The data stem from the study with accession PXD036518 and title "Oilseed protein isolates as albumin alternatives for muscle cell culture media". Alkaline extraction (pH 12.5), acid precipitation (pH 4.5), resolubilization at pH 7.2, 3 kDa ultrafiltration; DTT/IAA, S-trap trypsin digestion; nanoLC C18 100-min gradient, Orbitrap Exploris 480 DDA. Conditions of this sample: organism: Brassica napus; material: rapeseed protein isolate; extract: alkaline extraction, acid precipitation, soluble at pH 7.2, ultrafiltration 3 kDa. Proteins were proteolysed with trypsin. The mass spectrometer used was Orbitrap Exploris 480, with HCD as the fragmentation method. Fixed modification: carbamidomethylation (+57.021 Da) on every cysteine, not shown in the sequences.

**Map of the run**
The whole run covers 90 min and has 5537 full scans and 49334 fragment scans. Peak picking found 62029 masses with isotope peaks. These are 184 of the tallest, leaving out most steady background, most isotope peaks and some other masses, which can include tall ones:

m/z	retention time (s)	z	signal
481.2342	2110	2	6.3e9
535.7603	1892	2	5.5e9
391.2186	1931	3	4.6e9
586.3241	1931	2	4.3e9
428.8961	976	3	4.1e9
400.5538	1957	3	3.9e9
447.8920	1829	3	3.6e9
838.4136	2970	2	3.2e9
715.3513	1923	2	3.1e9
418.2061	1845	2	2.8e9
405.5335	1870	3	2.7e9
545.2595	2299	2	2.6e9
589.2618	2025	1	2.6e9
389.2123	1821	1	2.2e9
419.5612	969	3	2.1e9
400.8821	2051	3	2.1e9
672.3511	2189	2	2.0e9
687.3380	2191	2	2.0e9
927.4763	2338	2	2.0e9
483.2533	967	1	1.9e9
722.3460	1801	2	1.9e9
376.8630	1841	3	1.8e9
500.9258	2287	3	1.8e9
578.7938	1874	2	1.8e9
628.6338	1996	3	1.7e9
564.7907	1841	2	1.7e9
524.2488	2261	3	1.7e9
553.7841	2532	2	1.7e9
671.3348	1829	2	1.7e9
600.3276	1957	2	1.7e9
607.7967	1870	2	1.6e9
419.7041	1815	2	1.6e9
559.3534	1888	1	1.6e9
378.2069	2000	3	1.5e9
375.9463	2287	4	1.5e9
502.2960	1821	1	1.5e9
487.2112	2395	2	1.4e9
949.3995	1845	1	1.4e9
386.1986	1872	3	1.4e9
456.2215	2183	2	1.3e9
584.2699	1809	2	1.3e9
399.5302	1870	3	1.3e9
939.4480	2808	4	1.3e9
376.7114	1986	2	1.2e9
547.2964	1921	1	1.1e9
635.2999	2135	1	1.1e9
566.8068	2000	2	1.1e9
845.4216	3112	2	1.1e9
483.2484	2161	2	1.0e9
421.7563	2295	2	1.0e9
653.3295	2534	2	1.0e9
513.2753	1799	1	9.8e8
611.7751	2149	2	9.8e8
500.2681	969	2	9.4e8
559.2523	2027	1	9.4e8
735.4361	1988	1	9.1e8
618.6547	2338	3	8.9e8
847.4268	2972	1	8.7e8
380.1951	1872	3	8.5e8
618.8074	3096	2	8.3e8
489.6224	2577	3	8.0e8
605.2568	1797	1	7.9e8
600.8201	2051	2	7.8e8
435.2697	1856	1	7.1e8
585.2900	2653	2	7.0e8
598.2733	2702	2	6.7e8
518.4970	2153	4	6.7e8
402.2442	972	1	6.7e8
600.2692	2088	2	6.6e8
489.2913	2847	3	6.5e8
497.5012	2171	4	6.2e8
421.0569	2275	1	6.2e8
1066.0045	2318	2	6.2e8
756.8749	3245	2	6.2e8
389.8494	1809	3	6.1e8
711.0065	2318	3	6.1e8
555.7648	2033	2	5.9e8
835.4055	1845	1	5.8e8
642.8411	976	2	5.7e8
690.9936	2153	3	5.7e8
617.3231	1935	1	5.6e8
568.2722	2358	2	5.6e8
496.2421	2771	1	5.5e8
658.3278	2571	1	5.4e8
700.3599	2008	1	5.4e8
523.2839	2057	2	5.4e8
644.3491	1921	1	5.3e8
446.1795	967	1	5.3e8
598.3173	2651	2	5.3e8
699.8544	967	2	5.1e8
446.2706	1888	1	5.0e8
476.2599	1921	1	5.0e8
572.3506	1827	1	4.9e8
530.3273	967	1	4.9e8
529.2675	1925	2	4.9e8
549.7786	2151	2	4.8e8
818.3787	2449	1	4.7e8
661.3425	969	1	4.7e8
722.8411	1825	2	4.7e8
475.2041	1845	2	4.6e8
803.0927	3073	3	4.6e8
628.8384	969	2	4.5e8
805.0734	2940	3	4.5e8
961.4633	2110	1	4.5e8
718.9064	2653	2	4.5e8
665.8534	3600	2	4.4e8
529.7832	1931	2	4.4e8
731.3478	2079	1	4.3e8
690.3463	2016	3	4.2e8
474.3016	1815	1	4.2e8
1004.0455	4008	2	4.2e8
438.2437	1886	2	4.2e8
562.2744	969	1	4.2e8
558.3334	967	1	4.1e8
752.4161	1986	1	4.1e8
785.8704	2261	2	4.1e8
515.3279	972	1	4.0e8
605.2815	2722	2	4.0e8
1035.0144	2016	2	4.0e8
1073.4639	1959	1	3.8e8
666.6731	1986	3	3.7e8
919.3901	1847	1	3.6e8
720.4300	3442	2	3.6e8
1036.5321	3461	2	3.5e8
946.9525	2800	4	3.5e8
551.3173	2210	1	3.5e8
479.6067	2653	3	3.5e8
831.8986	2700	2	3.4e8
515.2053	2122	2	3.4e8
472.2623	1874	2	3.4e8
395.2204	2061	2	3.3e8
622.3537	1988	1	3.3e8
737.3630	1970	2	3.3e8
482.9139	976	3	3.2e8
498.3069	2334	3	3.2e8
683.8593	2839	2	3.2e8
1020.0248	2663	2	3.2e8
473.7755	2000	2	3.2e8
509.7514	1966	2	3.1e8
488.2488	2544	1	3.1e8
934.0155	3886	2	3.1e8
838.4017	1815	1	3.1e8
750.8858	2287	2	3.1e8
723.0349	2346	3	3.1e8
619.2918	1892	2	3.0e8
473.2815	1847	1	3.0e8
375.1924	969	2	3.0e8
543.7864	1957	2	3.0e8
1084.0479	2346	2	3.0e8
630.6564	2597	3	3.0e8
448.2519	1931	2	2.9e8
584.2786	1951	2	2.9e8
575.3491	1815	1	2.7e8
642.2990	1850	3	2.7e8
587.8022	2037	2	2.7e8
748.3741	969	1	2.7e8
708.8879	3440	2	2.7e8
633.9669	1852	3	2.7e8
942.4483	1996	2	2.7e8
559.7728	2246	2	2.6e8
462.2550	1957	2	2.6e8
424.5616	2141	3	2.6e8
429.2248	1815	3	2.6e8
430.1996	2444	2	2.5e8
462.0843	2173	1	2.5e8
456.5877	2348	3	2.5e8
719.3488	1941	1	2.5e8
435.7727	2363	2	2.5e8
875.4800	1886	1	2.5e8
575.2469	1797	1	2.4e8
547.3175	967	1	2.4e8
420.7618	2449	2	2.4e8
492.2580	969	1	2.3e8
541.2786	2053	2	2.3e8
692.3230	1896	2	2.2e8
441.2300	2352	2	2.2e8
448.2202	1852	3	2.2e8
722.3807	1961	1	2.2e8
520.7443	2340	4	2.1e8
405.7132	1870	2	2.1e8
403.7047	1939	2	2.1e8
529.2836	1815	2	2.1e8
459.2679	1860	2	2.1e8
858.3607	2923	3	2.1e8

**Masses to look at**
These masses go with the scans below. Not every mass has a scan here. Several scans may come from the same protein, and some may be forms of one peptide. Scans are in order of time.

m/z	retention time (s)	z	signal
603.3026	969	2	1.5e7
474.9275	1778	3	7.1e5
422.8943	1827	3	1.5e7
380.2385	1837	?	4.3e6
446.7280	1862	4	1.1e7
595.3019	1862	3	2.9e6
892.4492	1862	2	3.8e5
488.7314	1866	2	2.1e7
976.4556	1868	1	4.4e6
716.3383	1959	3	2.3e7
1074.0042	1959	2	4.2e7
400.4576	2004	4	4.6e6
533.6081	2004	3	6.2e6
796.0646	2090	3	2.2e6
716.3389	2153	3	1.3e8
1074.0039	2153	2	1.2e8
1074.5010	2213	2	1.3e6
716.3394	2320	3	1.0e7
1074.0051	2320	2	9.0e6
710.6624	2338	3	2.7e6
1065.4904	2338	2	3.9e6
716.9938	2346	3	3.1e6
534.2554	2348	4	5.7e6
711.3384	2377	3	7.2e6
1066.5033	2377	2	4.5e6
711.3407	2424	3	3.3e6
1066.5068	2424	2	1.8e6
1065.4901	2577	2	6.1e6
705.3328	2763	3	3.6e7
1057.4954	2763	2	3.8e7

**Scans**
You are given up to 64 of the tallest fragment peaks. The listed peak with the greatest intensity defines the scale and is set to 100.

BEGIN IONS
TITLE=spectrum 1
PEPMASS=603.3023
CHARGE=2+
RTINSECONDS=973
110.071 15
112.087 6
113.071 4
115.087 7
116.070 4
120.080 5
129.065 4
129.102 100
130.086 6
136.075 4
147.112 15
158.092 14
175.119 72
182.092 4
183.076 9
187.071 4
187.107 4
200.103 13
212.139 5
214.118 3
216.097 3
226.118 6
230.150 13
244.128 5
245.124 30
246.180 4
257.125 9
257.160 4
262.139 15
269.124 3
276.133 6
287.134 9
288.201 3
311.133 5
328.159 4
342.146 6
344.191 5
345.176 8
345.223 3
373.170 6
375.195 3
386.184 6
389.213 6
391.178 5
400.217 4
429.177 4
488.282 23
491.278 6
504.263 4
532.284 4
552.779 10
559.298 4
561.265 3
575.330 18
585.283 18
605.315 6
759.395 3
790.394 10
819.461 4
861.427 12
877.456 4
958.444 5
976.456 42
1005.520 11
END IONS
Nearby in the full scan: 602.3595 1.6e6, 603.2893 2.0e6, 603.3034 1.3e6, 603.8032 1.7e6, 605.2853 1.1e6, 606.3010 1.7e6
Best hit: TKDAGQTIEDK - 99%
Source protein: Oleosin S1-2 (S1, C3S7F0)
Peak annotations:
y1-H2O 129.102
y1-NH3 130.086
y1 147.112
b2-H2O 212.139
b2 230.150
y2-H2O 244.128
internal-AGQ 257.125
y2 262.139
internal-GQT-H2O 269.124
internal-GQT 287.134
b3 345.176
y3-H2O 373.170
y3 391.178
internal-GQTI 400.217
y4 504.263
y10^2+ 552.779
y5 605.315
y7 790.394
y8 861.427
y9-H2O 958.444
y9 976.456

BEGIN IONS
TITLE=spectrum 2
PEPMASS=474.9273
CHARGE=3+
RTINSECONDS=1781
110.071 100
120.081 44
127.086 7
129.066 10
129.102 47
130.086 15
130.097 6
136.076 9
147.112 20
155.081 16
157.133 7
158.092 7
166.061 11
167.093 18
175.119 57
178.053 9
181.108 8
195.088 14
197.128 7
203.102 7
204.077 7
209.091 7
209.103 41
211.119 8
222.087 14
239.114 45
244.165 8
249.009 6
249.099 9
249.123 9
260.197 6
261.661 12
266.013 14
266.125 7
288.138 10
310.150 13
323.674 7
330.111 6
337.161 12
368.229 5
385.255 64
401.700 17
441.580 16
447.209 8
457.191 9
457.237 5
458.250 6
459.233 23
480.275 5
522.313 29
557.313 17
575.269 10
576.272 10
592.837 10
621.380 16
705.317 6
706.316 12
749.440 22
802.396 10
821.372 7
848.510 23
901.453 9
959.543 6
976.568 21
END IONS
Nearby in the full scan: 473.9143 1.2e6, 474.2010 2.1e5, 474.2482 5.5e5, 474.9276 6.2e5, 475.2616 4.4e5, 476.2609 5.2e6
Best hit: THAHQVQVHPLR - 99%
Source protein: Oleosin S1-2 (S1, C3S7F0)
Peak annotations:
Imm-H 110.071
y1-NH3 158.092
y1 175.119
internal-HA-CO 181.108
internal-HA 209.103
a2 211.119
b2 239.114
y4^2+ 261.661
internal-HQ 266.125
b5^2+ 288.138
b3 310.150
internal-AHQ 337.161
y3-NH3 368.229
y3 385.255
b7^2+ 401.700
b4 447.209
y8-NH3^2+ 480.275
y4 522.313
y9^2+ 557.313
b5 575.269
y10^2+ 592.837
y5 621.380
y6 749.440
b7 802.396
y7 848.510
b8 901.453
y8-NH3 959.543
y8 976.568

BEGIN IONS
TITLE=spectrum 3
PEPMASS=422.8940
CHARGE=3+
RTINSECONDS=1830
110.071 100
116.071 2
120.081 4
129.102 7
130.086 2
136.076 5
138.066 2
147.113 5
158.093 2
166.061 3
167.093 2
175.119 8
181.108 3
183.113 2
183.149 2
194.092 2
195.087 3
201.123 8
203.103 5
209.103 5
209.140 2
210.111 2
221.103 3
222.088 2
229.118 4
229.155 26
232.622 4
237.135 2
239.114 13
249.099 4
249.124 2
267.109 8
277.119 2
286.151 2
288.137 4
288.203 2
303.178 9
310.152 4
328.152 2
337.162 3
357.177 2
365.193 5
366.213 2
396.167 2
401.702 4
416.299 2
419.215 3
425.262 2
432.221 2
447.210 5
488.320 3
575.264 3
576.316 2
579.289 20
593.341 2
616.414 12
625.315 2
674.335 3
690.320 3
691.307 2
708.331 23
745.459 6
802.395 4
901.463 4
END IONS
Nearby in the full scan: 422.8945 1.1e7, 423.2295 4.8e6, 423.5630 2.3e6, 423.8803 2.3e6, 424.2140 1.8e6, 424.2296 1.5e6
Compared with scan 2, this peptide measures about 156.10 Da lighter. Recurring here: scan 2's b2, b3, b4, b5, b5^2+, b7, b7^2+ and b8. Shifted by that mass: scan 2's y3 to 229.155 (y2 here), y4 to 366.213 (y3 here), y6 to 593.341 (y5 here).
Best hit: THAHQVQVHPL - 99%
Source protein: Oleosin S1-2 (S1, C3S7F0)
Peak annotations:
Imm-H 110.071
internal-HA-CO 181.108
internal-HA 209.103
internal-VH-CO 209.140
b2-H2O 221.103
y2 229.155
internal-VH 237.135
b2 239.114
b5^2+ 288.137
b3 310.152
internal-AHQ 337.162
internal-HQV 365.193
y3 366.213
b7^2+ 401.702
a4 419.215
b4 447.210
b5 575.264
y5-NH3 576.316
y5 593.341
b6 674.335
b7 802.395
b8 901.463

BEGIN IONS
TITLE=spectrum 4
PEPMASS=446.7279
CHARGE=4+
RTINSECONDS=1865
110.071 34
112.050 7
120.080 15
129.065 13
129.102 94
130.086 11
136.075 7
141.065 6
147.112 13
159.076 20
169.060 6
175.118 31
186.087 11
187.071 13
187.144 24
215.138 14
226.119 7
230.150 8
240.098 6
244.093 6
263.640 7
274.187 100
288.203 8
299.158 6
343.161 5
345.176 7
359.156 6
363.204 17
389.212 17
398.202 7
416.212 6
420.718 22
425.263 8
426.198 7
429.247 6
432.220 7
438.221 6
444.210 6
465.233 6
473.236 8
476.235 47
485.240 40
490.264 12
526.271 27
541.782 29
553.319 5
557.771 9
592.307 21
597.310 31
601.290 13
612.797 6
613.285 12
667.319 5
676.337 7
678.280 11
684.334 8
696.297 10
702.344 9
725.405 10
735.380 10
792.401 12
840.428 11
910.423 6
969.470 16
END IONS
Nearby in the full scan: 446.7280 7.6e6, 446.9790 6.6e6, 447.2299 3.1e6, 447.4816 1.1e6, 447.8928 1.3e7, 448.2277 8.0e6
Against scan 1, this peptide measures about 578.29 Da heavier. The peaks in common include that scan's b2 and b3. Shifted by that mass: that scan's y1 to 725.405 (y6 here), y2 to 840.428 (y7 here), y3 to 969.470 (y8 here).
Best hit: TKDAGQTIEDKAHDVR - 99%
Source protein: Oleosin S1-2 (S1, C3S7F0)
Peak annotations:
Imm-H 110.071
internal-AG 129.065
internal-DA-CO 159.076
y1 175.118
internal-GQ 186.087
internal-DA 187.071
internal-TI-CO 187.144
internal-TI 215.138
b2 230.150
internal-DAG 244.093
y4^2+ 263.640
y2 274.187
y5^2+ 299.158
b7-NH3^2+ 343.161
b3 345.176
y6^2+ 363.204
y3 389.212
b4-H2O 398.202
b4 416.212
y7^2+ 420.718
internal-EDKA 444.210
b5 473.236
y8-H2O^2+ 476.235
y8^2+ 485.240
y4 526.271
y9^2+ 541.782
y10^2+ 592.307
y5 597.310
b6 601.290
y12-NH3^2+ 676.337
b7-H2O 684.334
b7 702.344
y6 725.405
y7 840.428
y8 969.470

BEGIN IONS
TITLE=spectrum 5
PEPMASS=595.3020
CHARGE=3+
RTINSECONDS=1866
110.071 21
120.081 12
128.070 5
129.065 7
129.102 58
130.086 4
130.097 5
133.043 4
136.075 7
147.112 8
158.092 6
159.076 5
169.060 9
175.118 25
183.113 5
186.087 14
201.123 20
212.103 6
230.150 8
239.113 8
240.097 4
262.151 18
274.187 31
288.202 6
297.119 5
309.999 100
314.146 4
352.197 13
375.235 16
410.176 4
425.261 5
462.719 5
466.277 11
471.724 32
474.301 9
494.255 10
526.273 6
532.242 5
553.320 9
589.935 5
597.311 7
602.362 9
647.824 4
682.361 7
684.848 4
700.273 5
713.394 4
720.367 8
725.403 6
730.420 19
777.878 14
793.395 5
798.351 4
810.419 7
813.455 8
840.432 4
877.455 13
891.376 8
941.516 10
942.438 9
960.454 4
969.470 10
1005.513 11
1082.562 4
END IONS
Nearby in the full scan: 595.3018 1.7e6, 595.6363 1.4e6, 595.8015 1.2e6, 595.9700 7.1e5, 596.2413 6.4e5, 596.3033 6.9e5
The same neutral mass as scan 4, in a different charge state and at about the same time. The peaks in common include scan 4's b2, y1, y2, y4, y5, y6, y7 and y8.
Best hit: TKDAGQTIEDKAHDVR - 99%
Source protein: Oleosin S1-2 (S1, C3S7F0)
Peak annotations:
Imm-H 110.071
y1-NH3 158.092
y1 175.118
b2 230.150
y2 274.187
y4 526.273
y5 597.311
y11-NH3^2+ 647.824
y12^2+ 684.848
y13^2+ 720.367
y6 725.403
y14^2+ 777.878
y7 840.432
y8 969.470
y9 1082.562

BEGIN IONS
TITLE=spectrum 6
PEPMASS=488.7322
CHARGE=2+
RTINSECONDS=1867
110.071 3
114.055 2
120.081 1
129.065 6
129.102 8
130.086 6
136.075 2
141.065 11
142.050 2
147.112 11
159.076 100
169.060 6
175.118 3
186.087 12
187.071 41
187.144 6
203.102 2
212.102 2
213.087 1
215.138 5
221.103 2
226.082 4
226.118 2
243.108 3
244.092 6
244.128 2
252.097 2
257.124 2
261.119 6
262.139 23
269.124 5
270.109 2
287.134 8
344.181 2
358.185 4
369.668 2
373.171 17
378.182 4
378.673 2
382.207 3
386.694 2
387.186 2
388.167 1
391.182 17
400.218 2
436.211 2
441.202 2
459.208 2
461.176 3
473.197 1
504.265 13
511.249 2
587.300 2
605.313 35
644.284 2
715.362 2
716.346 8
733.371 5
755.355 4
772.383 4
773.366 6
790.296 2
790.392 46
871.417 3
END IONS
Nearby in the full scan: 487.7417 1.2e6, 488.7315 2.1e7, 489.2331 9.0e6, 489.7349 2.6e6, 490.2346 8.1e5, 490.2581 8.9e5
Compared with scan 1, the neutral mass is about 229.14 Da lighter. Recurring here: scan 1's y1, y2, y3, y4, y5 and y7.
Best hit: DAGQTIEDK - 99%
Source protein: Oleosin S1-2 (S1, C3S7F0)
Peak annotations:
internal-AG 129.065
y1-H2O 129.102
y1-NH3 130.086
y1 147.112
a2 159.076
b2-H2O 169.060
internal-GQ 186.087
b2 187.071
internal-TI-CO 187.144
internal-TI 215.138
b3-H2O 226.082
b3 244.092
y2-H2O 244.128
internal-AGQ 257.124
y2 262.139
internal-GQT-H2O 269.124
internal-GQT 287.134
internal-TIE 344.181
y6-H2O^2+ 358.185
y3-H2O 373.171
y7-H2O^2+ 386.694
y7-NH3^2+ 387.186
y3 391.182
internal-GQTI 400.218
internal-TIED 459.208
b5 473.197
y4 504.265
y5-H2O 587.300
y5 605.313
y6-H2O 715.362
y6-NH3 716.346
y6 733.371
y7-H2O 772.383
y7-NH3 773.366
y7 790.392

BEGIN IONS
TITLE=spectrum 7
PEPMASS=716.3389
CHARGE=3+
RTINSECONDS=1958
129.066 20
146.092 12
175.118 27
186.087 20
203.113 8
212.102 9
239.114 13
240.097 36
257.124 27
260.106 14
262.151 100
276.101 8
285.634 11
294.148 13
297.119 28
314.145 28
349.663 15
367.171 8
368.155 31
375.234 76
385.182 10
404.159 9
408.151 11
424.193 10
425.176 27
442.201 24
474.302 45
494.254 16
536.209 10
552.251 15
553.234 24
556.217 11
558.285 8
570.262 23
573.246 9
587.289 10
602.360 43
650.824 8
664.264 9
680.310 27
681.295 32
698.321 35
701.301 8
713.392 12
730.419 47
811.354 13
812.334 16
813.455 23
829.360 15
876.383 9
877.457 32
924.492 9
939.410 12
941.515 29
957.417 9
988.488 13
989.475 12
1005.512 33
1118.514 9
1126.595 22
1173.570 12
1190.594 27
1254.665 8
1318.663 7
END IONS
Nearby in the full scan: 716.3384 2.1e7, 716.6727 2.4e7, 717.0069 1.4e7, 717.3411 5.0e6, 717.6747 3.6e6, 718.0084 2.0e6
Best hit: QQQGQQMQGQQM[+15.9949]QQVISR - 99%
Source protein: Napin embryo-specific (P09893)
Peak annotations:
y1 175.118
internal-QG 186.087
b2-H2O 239.114
b2-NH3 240.097
b2 257.124
internal-QM 260.106
y2 262.151
internal-QM[+15.9949] 276.101
internal-QQG 314.145
b3-H2O 367.171
b3-NH3 368.155
y3 375.234
b3 385.182
internal-QQM[+15.9949] 404.159
b4-H2O 424.193
b4-NH3 425.176
b4 442.201
y4 474.302
y8-H2O^2+ 494.254
b5-H2O 552.251
b5-NH3 553.234
y9-H2O^2+ 558.285
b5 570.262
y10-NH3^2+ 587.289
y5 602.360
y11-H2O^2+ 650.824
b6-H2O 680.310
b6-NH3 681.295
b6 698.321
y6-NH3 713.392
y6 730.419
b7-H2O 811.354
b7-NH3 812.334
y7-CH4SO 813.455
b7 829.360
y7 877.457
b8-H2O 939.410
y8-CH4SO 941.515
b8 957.417
y8-NH3 988.488
y8 1005.512
y10-CH4SO 1126.595
y10-NH3 1173.570
y10 1190.594

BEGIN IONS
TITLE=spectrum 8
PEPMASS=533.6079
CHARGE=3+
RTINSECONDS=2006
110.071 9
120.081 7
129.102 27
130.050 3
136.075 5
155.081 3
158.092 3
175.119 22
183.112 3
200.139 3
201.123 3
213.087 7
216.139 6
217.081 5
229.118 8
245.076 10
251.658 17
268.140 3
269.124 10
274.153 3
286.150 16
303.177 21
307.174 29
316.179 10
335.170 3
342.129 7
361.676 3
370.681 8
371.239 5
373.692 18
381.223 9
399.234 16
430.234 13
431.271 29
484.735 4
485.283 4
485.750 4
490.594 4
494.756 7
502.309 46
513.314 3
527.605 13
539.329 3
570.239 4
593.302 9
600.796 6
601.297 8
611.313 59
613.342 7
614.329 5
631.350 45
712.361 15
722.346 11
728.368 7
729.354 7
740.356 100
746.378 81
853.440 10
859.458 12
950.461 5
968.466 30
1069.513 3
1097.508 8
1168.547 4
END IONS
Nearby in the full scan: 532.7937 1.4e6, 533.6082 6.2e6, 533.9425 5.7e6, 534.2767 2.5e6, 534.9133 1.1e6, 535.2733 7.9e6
Best hit: ERIPDELDEAKQR - 99%
Source protein: Oleosin S1-2 (S1, C3S7F0)
Peak annotations:
y1-NH3 158.092
y1 175.119
internal-AK 200.139
internal-LD-CO 201.123
internal-PD 213.087
y3^2+ 216.139
internal-DE-CO 217.081
internal-LD 229.118
internal-DE 245.076
y4^2+ 251.658
b2-H2O 268.140
b2-NH3 269.124
b2 286.150
y2 303.177
y5-H2O^2+ 307.174
y5^2+ 316.179
internal-PDE 342.129
b6-H2O^2+ 361.676
b6^2+ 370.681
a3 371.239
y6^2+ 373.692
b3-H2O 381.223
b3 399.234
y7^2+ 430.234
y3 431.271
b8^2+ 484.735
y4-NH3 485.283
y8-H2O^2+ 485.750
y12^3+ 490.594
y8^2+ 494.756
y4 502.309
prec-H2O^3+ 527.605
internal-PDELD 570.239
b5-H2O 593.302
y10^2+ 600.796
y10^2+ isotope 601.297
b5 611.313
y5-H2O 613.342
y5-NH3 614.329
y5 631.350
a6 712.361
b6-H2O 722.346
y6-H2O 728.368
y6-NH3 729.354
b6 740.356
y6 746.378
b7 853.440
y7 859.458
b8-H2O 950.461
b8 968.466
a9 1069.513
b9 1097.508
b10 1168.547

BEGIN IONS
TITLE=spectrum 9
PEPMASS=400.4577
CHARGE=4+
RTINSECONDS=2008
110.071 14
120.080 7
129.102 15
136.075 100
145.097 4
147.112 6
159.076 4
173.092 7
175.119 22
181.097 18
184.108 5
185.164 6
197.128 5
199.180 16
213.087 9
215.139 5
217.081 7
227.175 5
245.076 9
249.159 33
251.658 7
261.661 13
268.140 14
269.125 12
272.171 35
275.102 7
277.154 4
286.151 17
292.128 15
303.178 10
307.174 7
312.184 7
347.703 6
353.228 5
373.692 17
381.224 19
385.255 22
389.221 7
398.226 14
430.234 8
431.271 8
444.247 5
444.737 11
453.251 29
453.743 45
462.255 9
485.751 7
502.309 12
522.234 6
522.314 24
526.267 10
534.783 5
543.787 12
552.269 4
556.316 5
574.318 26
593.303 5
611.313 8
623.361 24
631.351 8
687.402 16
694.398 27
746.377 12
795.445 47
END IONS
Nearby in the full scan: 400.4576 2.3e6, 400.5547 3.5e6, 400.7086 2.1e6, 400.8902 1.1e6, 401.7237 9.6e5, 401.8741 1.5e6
Same neutral mass as scan 8, at another charge and at about the same time. The peaks in common include scan 8's y2, y3, y4, y4^2+, y5, y6, y6^2+ and y7^2+.
Best hit: ERIPDELDEAKQR - 99%
Source protein: Oleosin S1-2 (S1, C3S7F0)
Peak annotations:
y1 175.119
y4^2+ 251.658
b2-H2O 268.140
b2-NH3 269.125
b2 286.151
y2 303.178
y5-H2O^2+ 307.174
y6^2+ 373.692
b3-H2O 381.224
y7^2+ 430.234
y3 431.271
y8-H2O^2+ 485.751
y4 502.309
y9^2+ 552.269
b5-H2O 593.303
b5 611.313
y5 631.351
y6 746.377
Looks chimeric with: IYQTATHLPR (3+, m/z 400.55): y2 272.171, b2 277.154, y3 385.255, y4 522.314, y5 623.361, y6 694.398, y7 795.445

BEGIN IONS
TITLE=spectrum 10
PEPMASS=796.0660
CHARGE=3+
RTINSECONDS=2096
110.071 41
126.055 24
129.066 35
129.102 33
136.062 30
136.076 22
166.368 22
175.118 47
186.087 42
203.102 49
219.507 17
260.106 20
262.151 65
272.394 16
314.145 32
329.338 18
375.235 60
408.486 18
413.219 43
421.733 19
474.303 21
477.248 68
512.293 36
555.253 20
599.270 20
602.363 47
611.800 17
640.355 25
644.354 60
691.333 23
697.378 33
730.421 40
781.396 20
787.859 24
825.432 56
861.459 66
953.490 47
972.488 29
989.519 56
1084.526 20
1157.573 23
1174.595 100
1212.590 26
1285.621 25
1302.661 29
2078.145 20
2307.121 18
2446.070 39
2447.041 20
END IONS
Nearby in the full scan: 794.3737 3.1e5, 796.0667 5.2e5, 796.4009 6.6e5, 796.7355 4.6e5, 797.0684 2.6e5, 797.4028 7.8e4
Compared with scan 7, the neutral mass is about 239.18 Da heavier. Shared peaks include that scan's y1, y2, y3, y4, y5 and y6.
Best hit: VRQQQGQQMQGQQMQQVISR - 99%
Source protein: Napin embryo-specific (P09893)
Peak annotations:
y1 175.118
internal-QG 186.087
internal-QM 260.106
y2 262.151
internal-QQG 314.145
y3 375.235
b7^2+ 413.219
y4 474.303
b8^2+ 477.248
b4 512.293
y5 602.363
b5 640.355
b6 697.378
y6 730.421
b7 825.432
y7 861.459
b8 953.490
y8-NH3 972.488
y8 989.519
b9 1084.526
y10-NH3 1157.573
y10 1174.595
b10 1212.590
y11-NH3 1285.621
y11 1302.661

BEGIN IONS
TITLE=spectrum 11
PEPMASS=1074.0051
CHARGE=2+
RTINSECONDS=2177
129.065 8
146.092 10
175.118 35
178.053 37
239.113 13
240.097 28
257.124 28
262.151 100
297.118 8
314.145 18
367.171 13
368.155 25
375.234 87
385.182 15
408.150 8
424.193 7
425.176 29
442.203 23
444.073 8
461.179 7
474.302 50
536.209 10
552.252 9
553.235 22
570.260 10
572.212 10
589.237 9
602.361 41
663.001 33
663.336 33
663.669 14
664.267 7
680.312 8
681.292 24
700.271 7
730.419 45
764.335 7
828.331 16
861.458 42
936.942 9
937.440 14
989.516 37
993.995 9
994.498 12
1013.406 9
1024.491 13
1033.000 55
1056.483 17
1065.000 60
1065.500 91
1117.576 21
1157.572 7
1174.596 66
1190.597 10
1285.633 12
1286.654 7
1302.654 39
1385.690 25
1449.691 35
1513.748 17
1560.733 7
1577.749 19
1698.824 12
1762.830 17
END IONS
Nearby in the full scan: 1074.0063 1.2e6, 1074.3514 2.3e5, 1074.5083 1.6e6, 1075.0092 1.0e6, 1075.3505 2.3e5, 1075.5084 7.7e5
The same neutral mass as scan 7, at another charge, but 4 min later. A modification may sit on another residue here, which would move the fragments between the two sites. Shared peaks include that scan's b4, b5, y1, y2, y3, y4, y5 and y6.
Best hit: QQQGQQM[+15.9949]QGQQMQQVISR - 99%
Source protein: Napin embryo-specific (P09893)
Peak annotations:
y1 175.118
b2-H2O 239.113
b2-NH3 240.097
b2 257.124
y2 262.151
internal-QQG 314.145
b3-H2O 367.171
b3-NH3 368.155
y3 375.234
b3 385.182
b4-H2O 424.193
b4-NH3 425.176
b4 442.203
internal-GQQM[+15.9949] 461.179
y4 474.302
b5-H2O 552.252
b5-NH3 553.235
b5 570.260
y5 602.361
b6-H2O 680.312
b6-NH3 681.292
y6 730.419
b7-NH3 828.331
y7 861.458
y16-H2O^2+ 936.942
y16-NH3^2+ 937.440
y8 989.516
b9-NH3 1013.406
prec-H2O^2+ 1065.000
prec-NH3^2+ 1065.500
y9 1117.576
y10-NH3 1157.572
y10 1174.596
y11-NH3 1285.633
y11 1302.654
y12-CH4SO 1385.690
y12 1449.691
y13-CH4SO 1513.748
y13-NH3 1560.733
y13 1577.749
y15-CH4SO 1698.824
y15 1762.830

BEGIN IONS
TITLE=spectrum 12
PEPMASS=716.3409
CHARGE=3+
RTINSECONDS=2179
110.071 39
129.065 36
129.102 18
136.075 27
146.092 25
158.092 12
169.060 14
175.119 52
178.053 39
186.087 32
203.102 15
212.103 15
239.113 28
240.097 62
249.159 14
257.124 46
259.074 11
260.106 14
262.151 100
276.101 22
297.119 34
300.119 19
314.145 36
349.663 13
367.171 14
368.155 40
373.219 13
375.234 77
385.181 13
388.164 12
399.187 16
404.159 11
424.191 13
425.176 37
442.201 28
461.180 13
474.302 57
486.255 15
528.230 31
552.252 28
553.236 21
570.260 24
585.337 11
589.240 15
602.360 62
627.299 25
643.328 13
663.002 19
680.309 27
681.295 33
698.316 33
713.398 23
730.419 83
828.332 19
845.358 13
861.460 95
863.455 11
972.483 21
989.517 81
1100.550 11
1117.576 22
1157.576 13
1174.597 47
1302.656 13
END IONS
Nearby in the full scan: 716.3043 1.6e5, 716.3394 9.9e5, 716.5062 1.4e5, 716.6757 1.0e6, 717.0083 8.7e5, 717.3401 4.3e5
Same neutral mass as scan 11, at another charge and at about the same time. The peaks in common include that scan's y4, y5, y6, y7, y8, y9, y10 and y11.
Best hit: QQQGQQM[+15.9949]QGQQMQQVISR - 99%
Source protein: Napin embryo-specific (P09893)
Peak annotations:
y1-NH3 158.092
y1 175.119
internal-QG 186.087
b2-H2O 239.113
b2-NH3 240.097
b2 257.124
internal-QM 260.106
y2 262.151
internal-QM[+15.9949] 276.101
internal-QQG 314.145
b3-H2O 367.171
b3-NH3 368.155
y3 375.234
b3 385.181
internal-QQM 388.164
internal-QQM[+15.9949] 404.159
b4-H2O 424.191
b4-NH3 425.176
b4 442.201
internal-GQQM[+15.9949] 461.180
y4 474.302
y8-H2O^2+ 486.255
b5-H2O 552.252
b5-NH3 553.236
b5 570.260
y5-NH3 585.337
y5 602.360
b6-H2O 680.309
b6-NH3 681.295
b6 698.316
y6-NH3 713.398
y6 730.419
b7-NH3 828.332
b7 845.358
y7 861.460
y8-NH3 972.483
y8 989.517
y9-NH3 1100.550
y9 1117.576
y10-NH3 1157.576
y10 1174.597
y11 1302.656

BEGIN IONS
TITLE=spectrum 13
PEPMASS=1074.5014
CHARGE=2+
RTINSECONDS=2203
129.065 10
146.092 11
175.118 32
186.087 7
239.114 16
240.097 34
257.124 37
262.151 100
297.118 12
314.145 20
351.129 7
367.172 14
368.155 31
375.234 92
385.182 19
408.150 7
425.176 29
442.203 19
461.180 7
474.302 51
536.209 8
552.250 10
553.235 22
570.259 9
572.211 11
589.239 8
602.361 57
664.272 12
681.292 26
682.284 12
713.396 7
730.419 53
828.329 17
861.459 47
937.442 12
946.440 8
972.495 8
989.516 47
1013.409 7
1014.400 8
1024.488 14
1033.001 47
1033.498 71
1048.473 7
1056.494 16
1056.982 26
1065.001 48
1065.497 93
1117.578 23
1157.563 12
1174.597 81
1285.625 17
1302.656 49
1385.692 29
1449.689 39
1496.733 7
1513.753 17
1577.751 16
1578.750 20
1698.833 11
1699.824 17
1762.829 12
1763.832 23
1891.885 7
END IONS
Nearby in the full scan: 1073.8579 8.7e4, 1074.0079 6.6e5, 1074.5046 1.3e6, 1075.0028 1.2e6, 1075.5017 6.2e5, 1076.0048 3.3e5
Compared with scan 12, this peptide measures about 0.99 Da heavier. Recurring here: that scan's y4, y5, y6, y7, y8, y9, y10 and y11.
Best hit: QQQGQQ[+0.9840]M[+15.9949]QGQQMQQVISR - 60%; QQQGQQM[+15.9949]QGQQMQQVISR at M+1 - 35%
A deamidated peptide is hard to tell from a heavier isotope of the unmodified one.
Source protein: Napin embryo-specific (P09893)
Peak annotations, assuming the first:
y1 175.118
internal-QG 186.087
b2-H2O 239.114
b2-NH3 240.097
b2 257.124
y2 262.151
internal-QQG 314.145
b3-H2O 367.172
b3-NH3 368.155
y3 375.234
b3 385.182
b4-NH3 425.176
b4 442.203
internal-M[+15.9949]QGQ 461.180
y4 474.302
b5-H2O 552.250
b5-NH3 553.235
b5 570.259
y5 602.361
b6-H2O 681.292
b6-NH3 682.284
y6-NH3 713.396
y6 730.419
b7-H2O 828.329
y7 861.459
y16-H2O^2+ 937.442
y16^2+ 946.440
y8-NH3 972.495
y8 989.516
b9-H2O 1013.409
b9-NH3 1014.400
prec-H2O^2+ 1065.497
y9 1117.578
y10-NH3 1157.563
y10 1174.597
y11-NH3 1285.625
y11 1302.656
y12-CH4SO 1385.692
y12 1449.689
y15-CH4SO 1699.824
y16 1891.885

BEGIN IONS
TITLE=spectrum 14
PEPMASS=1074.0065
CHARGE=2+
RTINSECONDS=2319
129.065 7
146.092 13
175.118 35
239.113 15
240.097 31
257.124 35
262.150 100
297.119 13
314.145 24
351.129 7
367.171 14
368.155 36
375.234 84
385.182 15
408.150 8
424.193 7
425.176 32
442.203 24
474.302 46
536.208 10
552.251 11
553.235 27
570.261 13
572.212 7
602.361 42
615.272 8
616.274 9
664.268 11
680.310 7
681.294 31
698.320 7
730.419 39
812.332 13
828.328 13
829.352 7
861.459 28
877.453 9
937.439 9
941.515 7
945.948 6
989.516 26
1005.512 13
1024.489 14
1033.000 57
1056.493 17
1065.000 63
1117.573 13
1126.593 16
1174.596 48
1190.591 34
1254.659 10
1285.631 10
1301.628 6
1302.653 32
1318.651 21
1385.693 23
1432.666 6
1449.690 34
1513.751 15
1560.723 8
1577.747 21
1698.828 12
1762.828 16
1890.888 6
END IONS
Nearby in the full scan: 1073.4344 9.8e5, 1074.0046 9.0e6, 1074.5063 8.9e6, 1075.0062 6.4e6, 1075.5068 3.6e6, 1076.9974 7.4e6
The same neutral mass as scan 12, at another charge, but 2 min later. Recurring here: that scan's y4, y5, y6, y7, y8, y9, y10 and y11.
Best hit: QQQGQQM[+15.9949]QGQQMQQVISR - 98%
Source protein: Napin embryo-specific (P09893)
Peak annotations:
y1 175.118
b2-H2O 239.113
b2-NH3 240.097
b2 257.124
y2 262.150
internal-QQG 314.145
b3-H2O 367.171
b3-NH3 368.155
y3 375.234
b3 385.182
b4-H2O 424.193
b4-NH3 425.176
b4 442.203
y4 474.302
b5-H2O 552.251
b5-NH3 553.235
b5 570.261
y5 602.361
b6-H2O 680.310
b6-NH3 681.294
b6 698.320
y6 730.419
b7-NH3 828.328
y7 861.459
y16-NH3^2+ 937.439
y16^2+ 945.948
y8 989.516
prec-H2O^2+ 1065.000
y9 1117.573
y10 1174.596
y11-NH3 1285.631
y11 1302.653
y12-CH4SO 1385.693
y12-NH3 1432.666
y12 1449.690
y13-CH4SO 1513.751
y13-NH3 1560.723
y13 1577.747
y15-CH4SO 1698.828
y15 1762.828
y16 1890.888

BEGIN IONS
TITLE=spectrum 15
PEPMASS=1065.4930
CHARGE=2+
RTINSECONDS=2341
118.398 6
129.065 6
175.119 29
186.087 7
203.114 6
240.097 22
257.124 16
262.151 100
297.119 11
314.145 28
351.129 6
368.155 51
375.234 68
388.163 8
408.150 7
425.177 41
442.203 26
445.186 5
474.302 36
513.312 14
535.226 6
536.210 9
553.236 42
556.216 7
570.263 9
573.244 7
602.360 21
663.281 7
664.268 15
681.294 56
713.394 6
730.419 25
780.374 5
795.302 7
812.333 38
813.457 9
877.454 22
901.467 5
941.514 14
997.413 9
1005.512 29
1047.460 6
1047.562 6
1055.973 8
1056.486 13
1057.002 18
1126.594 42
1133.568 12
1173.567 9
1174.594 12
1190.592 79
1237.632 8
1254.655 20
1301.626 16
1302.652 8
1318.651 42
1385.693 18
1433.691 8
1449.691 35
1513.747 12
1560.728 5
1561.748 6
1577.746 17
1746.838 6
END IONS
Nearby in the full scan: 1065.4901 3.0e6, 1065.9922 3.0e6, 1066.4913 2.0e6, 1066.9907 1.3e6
Against scan 7, this peptide measures about 17.02 Da lighter. Shared peaks include that scan's y2, y3, y4, y5, y6, y7, y8 and y10. Moved by the same mass: that scan's b2 to 240.097, b3 to 368.155, b4 to 425.177, b5 to 553.236, b6 to 681.294.
Best hit: [-17.0265]-QQQGQQMQGQQM[+15.9949]QQVISR - 99%
Source protein: Napin embryo-specific (P09893)
Peak annotations:
y1 175.119
internal-QG 186.087
b2 240.097
internal-QQ 257.124
y2 262.151
internal-QQG 314.145
b3-NH3 351.129
b3 368.155
y3 375.234
internal-QQM 388.163
b4-NH3 408.150
b4 425.177
internal-QQGQ 442.203
internal-GQQM 445.186
y4 474.302
b5-H2O 535.226
b5-NH3 536.210
b5 553.236
y5 602.360
b6-H2O 663.281
b6-NH3 664.268
b6 681.294
y6-NH3 713.394
y6 730.419
y13-H2O^2+ 780.374
b7-NH3 795.302
b7 812.333
y7-CH4SO 813.457
y7 877.454
y8-CH4SO 941.514
b9 997.413
y8 1005.512
prec-H2O^2+ 1056.486
y10-CH4SO 1126.594
y9 1133.568
y10-NH3 1173.567
y10 1190.592
y11-CH4SO 1254.655
y11-NH3 1301.626
y11 1318.651
y12-CH4SO 1385.693
y12 1449.691
y13-CH4SO 1513.747
y13-NH3 1560.728
y13 1577.746

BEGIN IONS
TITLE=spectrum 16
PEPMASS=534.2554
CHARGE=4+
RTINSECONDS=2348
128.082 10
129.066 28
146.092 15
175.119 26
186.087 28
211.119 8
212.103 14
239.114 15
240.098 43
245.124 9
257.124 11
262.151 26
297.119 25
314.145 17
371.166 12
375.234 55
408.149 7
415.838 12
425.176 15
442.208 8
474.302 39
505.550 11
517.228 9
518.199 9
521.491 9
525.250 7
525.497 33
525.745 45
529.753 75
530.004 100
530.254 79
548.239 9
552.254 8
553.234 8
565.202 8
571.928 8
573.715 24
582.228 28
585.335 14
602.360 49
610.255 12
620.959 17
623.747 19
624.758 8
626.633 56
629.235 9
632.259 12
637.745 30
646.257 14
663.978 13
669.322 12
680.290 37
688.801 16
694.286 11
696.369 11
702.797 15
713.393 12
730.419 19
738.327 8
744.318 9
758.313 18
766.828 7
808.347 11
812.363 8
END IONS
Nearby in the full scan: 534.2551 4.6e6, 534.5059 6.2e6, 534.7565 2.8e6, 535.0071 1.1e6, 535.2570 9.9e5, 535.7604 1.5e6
Best hit: QQQGQQMQ[+0.9840]GQQMQQVISR at M+2 - 20%; QQQGQQMQGQ[+0.9840]QMQQVISR at M+2 - 20%; QQQGQQMQGQQ[+0.9840]MQQVISR at M+2 - 20%; QQQGQQ[+0.9840]MQGQQMQQVISR at M+2 - 20%
Source protein: Napin embryo-specific (P09893), if the peptide is right
Peak annotations, assuming the first:
y1 175.119
b2-H2O 239.114
b2-NH3 240.098
y2-NH3 245.124
b2 257.124
y2 262.151
internal-QQG 314.145
y3 375.234
b4-NH3 425.176
b4 442.208
y4 474.302
b5-H2O 552.254
b5-NH3 553.234
y5-NH3 585.335
y5 602.360
y6-NH3 713.393
y6 730.419

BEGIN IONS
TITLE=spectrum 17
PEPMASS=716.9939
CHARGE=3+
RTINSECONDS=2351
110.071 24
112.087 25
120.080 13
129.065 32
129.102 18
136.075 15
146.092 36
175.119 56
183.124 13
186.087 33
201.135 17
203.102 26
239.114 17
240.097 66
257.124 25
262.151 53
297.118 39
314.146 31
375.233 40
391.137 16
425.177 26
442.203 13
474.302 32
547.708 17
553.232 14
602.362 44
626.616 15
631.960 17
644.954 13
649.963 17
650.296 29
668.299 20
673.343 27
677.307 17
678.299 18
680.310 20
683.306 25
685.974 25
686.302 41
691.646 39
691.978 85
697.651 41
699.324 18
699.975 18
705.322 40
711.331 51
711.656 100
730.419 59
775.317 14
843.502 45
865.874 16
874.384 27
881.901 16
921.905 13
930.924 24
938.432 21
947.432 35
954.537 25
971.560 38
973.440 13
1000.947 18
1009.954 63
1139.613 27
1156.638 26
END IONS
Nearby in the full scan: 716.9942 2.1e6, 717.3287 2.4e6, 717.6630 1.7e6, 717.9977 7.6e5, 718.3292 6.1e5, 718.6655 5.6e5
Best hit: QQQGQQM[+15.9949]Q[+0.9840]GQ[+0.9840]QMQQVISR - 30%; QQQGQQM[+15.9949]QGQ[+0.9840]Q[+0.9840]MQQVISR - 20%; QQQGQQM[+15.9949]Q[+0.9840]GQQ[+0.9840]MQQVISR - 15%
The fragments leave the site open.
Source protein: Napin embryo-specific (P09893), if the peptide is right
Peak annotations, assuming the first:
Imm-R-NH3 112.087
y1 175.119
b2-H2O 239.114
b2-NH3 240.097
b2 257.124
y2 262.151
internal-QQG 314.146
y3 375.233
b4-NH3 425.177
b4 442.203
y4 474.302
b5-NH3 553.232
y5 602.362
b6-H2O 680.310
y6 730.419
y15-NH3^2+ 874.384

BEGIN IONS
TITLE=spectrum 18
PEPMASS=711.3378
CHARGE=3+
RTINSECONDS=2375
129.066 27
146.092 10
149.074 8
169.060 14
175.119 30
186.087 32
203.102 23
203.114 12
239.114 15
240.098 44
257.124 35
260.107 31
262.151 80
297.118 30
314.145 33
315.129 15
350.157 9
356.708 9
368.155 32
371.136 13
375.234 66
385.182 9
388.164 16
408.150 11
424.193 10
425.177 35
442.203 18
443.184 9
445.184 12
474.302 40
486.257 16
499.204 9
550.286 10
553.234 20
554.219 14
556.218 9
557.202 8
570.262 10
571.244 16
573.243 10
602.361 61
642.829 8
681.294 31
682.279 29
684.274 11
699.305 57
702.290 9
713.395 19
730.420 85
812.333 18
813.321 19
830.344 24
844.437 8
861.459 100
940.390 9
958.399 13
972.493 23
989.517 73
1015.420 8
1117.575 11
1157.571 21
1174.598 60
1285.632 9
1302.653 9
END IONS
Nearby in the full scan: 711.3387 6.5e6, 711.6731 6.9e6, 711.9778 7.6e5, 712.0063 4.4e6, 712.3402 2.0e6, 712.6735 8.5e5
Relative to scan 7, the neutral mass is about 15.00 Da lighter. Shared peaks include that scan's b3, b4, y1, y2, y3, y4, y5 and y6.
Best hit: QQQGQ[+0.9840]QMQGQQMQQVISR - 90%; QQQGQQ[+0.9840]MQGQQMQQVISR - 10%
The fragments leave the site open.
Source protein: Napin embryo-specific (P09893)
Peak annotations, assuming the first:
y1 175.119
internal-QG 186.087
b2-H2O 239.114
b2-NH3 240.098
b2 257.124
internal-QM 260.107
y2 262.151
internal-QQG 314.145
internal-QGQ[+0.9840] 315.129
y6-H2O^2+ 356.708
b3-NH3 368.155
y3 375.234
b3 385.182
internal-QMQ 388.164
b4-H2O 424.193
b4-NH3 425.177
b4 442.203
internal-QQGQ[+0.9840] 443.184
internal-QMQG 445.184
y4 474.302
y8-H2O^2+ 486.257
y9-H2O^2+ 550.286
b5-H2O 553.234
b5-NH3 554.219
b5 571.244
y5 602.361
y11-H2O^2+ 642.829
b6-H2O 681.294
b6-NH3 682.279
b6 699.305
y6-NH3 713.395
y6 730.420
b7-H2O 812.333
b7-NH3 813.321
b7 830.344
y7-NH3 844.437
y7 861.459
b8-H2O 940.390
b8 958.399
y8-NH3 972.493
y8 989.517
b9 1015.420
y9 1117.575
y10-NH3 1157.571
y10 1174.598
y11-NH3 1285.632
y11 1302.653

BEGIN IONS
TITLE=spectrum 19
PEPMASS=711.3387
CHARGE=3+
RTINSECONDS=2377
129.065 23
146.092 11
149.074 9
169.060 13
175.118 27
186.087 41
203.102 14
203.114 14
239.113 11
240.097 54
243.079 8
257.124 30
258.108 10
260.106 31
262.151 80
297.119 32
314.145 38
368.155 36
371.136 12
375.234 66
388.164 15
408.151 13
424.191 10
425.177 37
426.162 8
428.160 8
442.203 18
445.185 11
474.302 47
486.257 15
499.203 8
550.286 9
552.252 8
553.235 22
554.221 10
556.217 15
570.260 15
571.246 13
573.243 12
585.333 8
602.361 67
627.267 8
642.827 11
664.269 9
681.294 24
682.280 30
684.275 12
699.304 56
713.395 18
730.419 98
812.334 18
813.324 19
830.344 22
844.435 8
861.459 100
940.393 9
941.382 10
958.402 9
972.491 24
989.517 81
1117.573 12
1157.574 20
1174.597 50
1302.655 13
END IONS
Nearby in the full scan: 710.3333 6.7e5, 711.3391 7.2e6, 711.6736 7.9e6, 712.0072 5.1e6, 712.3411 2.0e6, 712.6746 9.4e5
Same precursor as scan 18 and at about the same time. The peaks in common include scan 18's y4, y5, y6, y7, y8, y9, y10 and y11.
Best hit: QQQGQ[+0.9840]QMQGQQMQQVISR - 50%; QQQGQQ[+0.9840]MQGQQMQQVISR - 45%
The fragments leave the site open.
Source protein: Napin embryo-specific (P09893)
Peak annotations, assuming the first:
y1 175.118
internal-QG 186.087
b2-H2O 239.113
b2-NH3 240.097
b2 257.124
internal-Q[+0.9840]Q 258.108
internal-QM 260.106
y2 262.151
internal-QQG 314.145
b3-NH3 368.155
y3 375.234
internal-QMQ 388.164
b4-H2O 424.191
b4-NH3 425.177
b4 442.203
internal-QMQG 445.185
y4 474.302
y8-H2O^2+ 486.257
y9-H2O^2+ 550.286
b5-H2O 553.235
b5-NH3 554.221
b5 571.246
y5-NH3 585.333
y5 602.361
y11-H2O^2+ 642.827
b6-H2O 681.294
b6-NH3 682.280
b6 699.304
y6-NH3 713.395
y6 730.419
b7-H2O 812.334
b7-NH3 813.324
b7 830.344
y7-NH3 844.435
y7 861.459
b8-H2O 940.393
b8-NH3 941.382
b8 958.402
y8-NH3 972.491
y8 989.517
y9 1117.573
y10-NH3 1157.574
y10 1174.597
y11 1302.655

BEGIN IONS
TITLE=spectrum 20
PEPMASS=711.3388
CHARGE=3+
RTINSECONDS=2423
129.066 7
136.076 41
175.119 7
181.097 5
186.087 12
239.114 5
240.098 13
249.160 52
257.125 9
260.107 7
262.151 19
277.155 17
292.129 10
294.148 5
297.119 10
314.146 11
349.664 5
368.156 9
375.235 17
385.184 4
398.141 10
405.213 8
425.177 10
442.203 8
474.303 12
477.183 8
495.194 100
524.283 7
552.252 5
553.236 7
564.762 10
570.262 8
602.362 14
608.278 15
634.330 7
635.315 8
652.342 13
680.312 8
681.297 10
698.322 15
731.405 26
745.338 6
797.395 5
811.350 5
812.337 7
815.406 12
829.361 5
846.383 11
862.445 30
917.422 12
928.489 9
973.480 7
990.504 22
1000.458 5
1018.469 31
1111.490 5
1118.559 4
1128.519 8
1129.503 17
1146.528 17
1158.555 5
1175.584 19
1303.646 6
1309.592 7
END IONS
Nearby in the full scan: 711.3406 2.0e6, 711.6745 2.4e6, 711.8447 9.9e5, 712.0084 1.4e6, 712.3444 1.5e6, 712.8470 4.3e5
Same precursor as scan 18. A modification may sit on another residue here, which would move the fragments between the two sites. The peaks in common include that scan's b2, b3, b4, y1, y2, y3, y4 and y5.
Best hit: QQQGQQMQGQQMQ[+0.9840]QVISR - 98%
Source protein: Napin embryo-specific (P09893)
Peak annotations:
y1 175.119
b2-H2O 239.114
b2-NH3 240.098
b2 257.125
y2 262.151
internal-QQG 314.146
b3-NH3 368.156
y3 375.235
b3 385.184
b4-NH3 425.177
b4 442.203
y4 474.303
b5-H2O 552.252
b5-NH3 553.236
b5 570.262
y5 602.362
b6-H2O 680.312
b6-NH3 681.297
b6 698.322
y6 731.405
b7-H2O 811.350
b7-NH3 812.337
b7 829.361
y7 862.445
y8-NH3 973.480
y8 990.504
y9 1118.559
y10-NH3 1158.555
y10 1175.584
y11 1303.646

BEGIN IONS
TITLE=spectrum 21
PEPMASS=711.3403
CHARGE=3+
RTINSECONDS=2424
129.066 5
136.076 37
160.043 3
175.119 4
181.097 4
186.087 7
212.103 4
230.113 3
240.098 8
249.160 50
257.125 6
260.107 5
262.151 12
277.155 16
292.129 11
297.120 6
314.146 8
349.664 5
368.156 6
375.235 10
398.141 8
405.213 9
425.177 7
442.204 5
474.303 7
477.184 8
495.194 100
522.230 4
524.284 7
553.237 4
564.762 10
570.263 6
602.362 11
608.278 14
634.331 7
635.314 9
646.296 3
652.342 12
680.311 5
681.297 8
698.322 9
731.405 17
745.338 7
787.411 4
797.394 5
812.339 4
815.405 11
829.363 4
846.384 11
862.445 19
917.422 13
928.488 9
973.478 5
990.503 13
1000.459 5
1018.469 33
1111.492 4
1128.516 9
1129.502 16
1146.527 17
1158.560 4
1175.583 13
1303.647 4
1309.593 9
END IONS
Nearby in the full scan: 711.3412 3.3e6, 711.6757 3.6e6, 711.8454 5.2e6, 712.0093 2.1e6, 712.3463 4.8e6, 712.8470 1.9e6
Same precursor as scan 20 and at about the same time. Recurring here: that scan's y3, y4, y5, y6, y7, y8, y10 and y11.
Best hit: QQQGQQMQGQQMQ[+0.9840]QVISR - 95%
Source protein: Napin embryo-specific (P09893)
Peak annotations:
y1 175.119
b2-NH3 240.098
b2 257.125
y2 262.151
internal-QQG 314.146
b3-NH3 368.156
y3 375.235
b4-NH3 425.177
b4 442.204
y4 474.303
b5-NH3 553.237
b5 570.263
y5 602.362
b6-H2O 680.311
b6-NH3 681.297
b6 698.322
y6 731.405
b7-NH3 812.339
b7 829.363
y7 862.445
y8-NH3 973.478
y8 990.503
y10-NH3 1158.560
y10 1175.583
y11 1303.647

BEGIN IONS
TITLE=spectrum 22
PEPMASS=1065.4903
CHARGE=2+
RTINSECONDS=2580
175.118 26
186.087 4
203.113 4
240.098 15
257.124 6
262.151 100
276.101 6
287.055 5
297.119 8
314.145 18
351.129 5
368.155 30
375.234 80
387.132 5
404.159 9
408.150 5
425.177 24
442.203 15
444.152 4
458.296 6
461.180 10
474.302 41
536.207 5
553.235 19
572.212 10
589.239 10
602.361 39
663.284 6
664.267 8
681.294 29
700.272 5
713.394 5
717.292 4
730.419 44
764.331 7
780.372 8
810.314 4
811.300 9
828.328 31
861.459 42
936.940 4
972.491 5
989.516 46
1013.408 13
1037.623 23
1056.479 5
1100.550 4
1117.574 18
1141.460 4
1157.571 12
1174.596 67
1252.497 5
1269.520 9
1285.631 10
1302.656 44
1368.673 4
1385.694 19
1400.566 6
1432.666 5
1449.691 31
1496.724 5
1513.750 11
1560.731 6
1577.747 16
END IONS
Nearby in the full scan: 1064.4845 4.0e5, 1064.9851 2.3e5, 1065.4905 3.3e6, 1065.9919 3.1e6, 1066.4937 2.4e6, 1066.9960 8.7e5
Same precursor as scan 15, but 4 min later. A modification may sit on another residue here, which would move the fragments between the two sites. Shared peaks include scan 15's y1, y2, y3, y4, y5, y6, y12 and y13.
Best hit: [-17.0265]-QQQGQQM[+15.9949]QGQQMQQVISR - 99%
Source protein: Napin embryo-specific (P09893)
Peak annotations:
y1 175.118
internal-QG 186.087
b2 240.098
internal-QQ 257.124
y2 262.151
internal-QM[+15.9949] 276.101
internal-QQG 314.145
b3-NH3 351.129
b3 368.155
y3 375.234
internal-QQM[+15.9949] 404.159
b4-NH3 408.150
b4 425.177
internal-QQGQ 442.203
internal-GQQM[+15.9949] 461.180
y4 474.302
b5-NH3 536.207
b5 553.235
y5 602.361
b6-H2O 663.284
b6-NH3 664.267
b6 681.294
y6-NH3 713.394
y6 730.419
b7-CH4SO 764.331
y13-H2O^2+ 780.372
b7-H2O 810.314
b7-NH3 811.300
b7 828.328
y7 861.459
y16-H2O^2+ 936.940
y8-NH3 972.491
y8 989.516
b9 1013.408
prec-H2O^2+ 1056.479
y9-NH3 1100.550
y9 1117.574
b10 1141.460
y10-NH3 1157.571
y10 1174.596
b11-NH3 1252.497
b11 1269.520
y11-NH3 1285.631
y11 1302.656
y12-CH4SO 1385.694
b12 1400.566
y12-NH3 1432.666
y12 1449.691
y13-CH4SO 1513.750
y13-NH3 1560.731
y13 1577.747

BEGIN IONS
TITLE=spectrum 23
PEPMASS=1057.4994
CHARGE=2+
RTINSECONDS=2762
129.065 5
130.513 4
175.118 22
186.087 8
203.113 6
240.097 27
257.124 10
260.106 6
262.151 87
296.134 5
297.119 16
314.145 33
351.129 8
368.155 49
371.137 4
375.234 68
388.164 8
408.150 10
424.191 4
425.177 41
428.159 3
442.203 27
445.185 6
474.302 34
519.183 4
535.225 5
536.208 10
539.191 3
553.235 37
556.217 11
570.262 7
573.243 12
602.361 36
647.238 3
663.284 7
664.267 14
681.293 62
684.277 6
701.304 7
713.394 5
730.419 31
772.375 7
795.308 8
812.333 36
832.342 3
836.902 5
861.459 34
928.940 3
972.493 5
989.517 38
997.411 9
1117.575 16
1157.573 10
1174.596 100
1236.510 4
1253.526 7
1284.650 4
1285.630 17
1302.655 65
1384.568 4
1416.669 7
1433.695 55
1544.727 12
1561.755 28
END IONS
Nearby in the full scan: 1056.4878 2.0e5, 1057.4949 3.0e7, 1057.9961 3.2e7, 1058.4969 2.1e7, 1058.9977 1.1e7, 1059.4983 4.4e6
Relative to scan 22, the neutral mass is about 15.98 Da lighter. Recurring here: scan 22's y4, y5, y6, y7, y8, y9, y10 and y11. Shifted by that mass: that scan's b7 to 812.333, b9 to 997.411, b11 to 1253.526, b12 to 1384.568, y12 to 1433.695.
Best hit: [-17.0265]-QQQGQQMQGQQMQQVISR - 99%
Source protein: Napin embryo-specific (P09893)
Peak annotations:
y1 175.118
internal-QG 186.087
b2 240.097
internal-QQ 257.124
internal-QM 260.106
y2 262.151
internal-QQG 314.145
b3-NH3 351.129
b3 368.155
y3 375.234
internal-QQM 388.164
b4-NH3 408.150
b4 425.177
internal-QQGQ 442.203
internal-GQQM 445.185
y4 474.302
b5-H2O 535.225
b5-NH3 536.208
b5 553.235
y5 602.361
b6-H2O 663.284
b6-NH3 664.267
b6 681.293
y6-NH3 713.394
y6 730.419
y13-H2O^2+ 772.375
b7-NH3 795.308
b7 812.333
y14-NH3^2+ 836.902
y7 861.459
y16-H2O^2+ 928.940
y8-NH3 972.493
y8 989.517
b9 997.411
y9 1117.575
y10-NH3 1157.573
y10 1174.596
b11-NH3 1236.510
b11 1253.526
y11-H2O 1284.650
y11-NH3 1285.630
y11 1302.655
b12 1384.568
y12-NH3 1416.669
y12 1433.695
y13-NH3 1544.727
y13 1561.755

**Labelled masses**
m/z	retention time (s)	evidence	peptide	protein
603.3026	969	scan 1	TKDAGQTIEDK	S1
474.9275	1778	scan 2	THAHQVQVHPLR	S1
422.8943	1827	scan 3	THAHQVQVHPL	S1
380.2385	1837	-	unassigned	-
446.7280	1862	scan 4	TKDAGQTIEDKAHDVR	S1
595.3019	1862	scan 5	TKDAGQTIEDKAHDVR	S1
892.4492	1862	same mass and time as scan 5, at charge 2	TKDAGQTIEDKAHDVR	S1
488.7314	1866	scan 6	DAGQTIEDK	S1
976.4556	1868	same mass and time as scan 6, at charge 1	DAGQTIEDK	S1
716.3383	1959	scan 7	QQQGQQMQGQQM[+15.9949]QQVISR	Napin embryo-specific (P09893)
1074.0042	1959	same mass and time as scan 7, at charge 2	QQQGQQMQGQQM[+15.9949]QQVISR	Napin embryo-specific (P09893)
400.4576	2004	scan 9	ERIPDELDEAKQR	S1
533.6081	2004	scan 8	ERIPDELDEAKQR	S1
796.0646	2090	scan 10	VRQQQGQQMQGQQMQQVISR	Napin embryo-specific (P09893)
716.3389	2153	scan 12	QQQGQQM[+15.9949]QGQQMQQVISR	Napin embryo-specific (P09893)
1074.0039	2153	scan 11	QQQGQQM[+15.9949]QGQQMQQVISR	Napin embryo-specific (P09893)
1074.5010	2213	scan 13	QQQGQQ[+0.9840]M[+15.9949]QGQQMQQVISR (uncertain)	Napin embryo-specific (P09893)
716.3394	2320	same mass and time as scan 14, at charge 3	QQQGQQM[+15.9949]QGQQMQQVISR	Napin embryo-specific (P09893)
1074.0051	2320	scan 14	QQQGQQM[+15.9949]QGQQMQQVISR	Napin embryo-specific (P09893)
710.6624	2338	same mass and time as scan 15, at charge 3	[-17.0265]-QQQGQQMQGQQM[+15.9949]QQVISR	Napin embryo-specific (P09893)
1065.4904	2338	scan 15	[-17.0265]-QQQGQQMQGQQM[+15.9949]QQVISR	Napin embryo-specific (P09893)
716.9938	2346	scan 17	QQQGQQM[+15.9949]Q[+0.9840]GQ[+0.9840]QMQQVISR (only a guess)	Napin embryo-specific (P09893), if the peptide is right
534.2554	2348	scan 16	QQQGQQMQ[+0.9840]GQQMQQVISR at M+2 (only a guess)	Napin embryo-specific (P09893), if the peptide is right
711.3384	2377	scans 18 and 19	QQQGQ[+0.9840]QMQGQQMQQVISR (site uncertain)	Napin embryo-specific (P09893)
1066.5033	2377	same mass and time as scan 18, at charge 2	QQQGQ[+0.9840]QMQGQQMQQVISR (site uncertain)	Napin embryo-specific (P09893)
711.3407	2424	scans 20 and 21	QQQGQQMQGQQMQ[+0.9840]QVISR	Napin embryo-specific (P09893)
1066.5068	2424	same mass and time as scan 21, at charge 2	QQQGQQMQGQQMQ[+0.9840]QVISR	Napin embryo-specific (P09893)
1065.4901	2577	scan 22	[-17.0265]-QQQGQQM[+15.9949]QGQQMQQVISR	Napin embryo-specific (P09893)
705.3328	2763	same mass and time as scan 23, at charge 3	[-17.0265]-QQQGQQMQGQQMQQVISR	Napin embryo-specific (P09893)
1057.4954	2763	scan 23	[-17.0265]-QQQGQQMQGQQMQQVISR	Napin embryo-specific (P09893)

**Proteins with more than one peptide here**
- Scans 1, 2, 3, 4, 5, 6, 8 and 9: 6 peptides of Oleosin S1-2 (S1, C3S7F0). These scans cover residues 6-17, 119-131 and 143-158 of its 193 residues.
- Scans 7, 10, 11, 12, 13, 14, 15, 18, 19, 20, 21, 22 and 23: 2 peptides of Napin embryo-specific (P09893). These scans cover residues 135-154 of its 186 residues. Scans 16 and 17 may belong here too.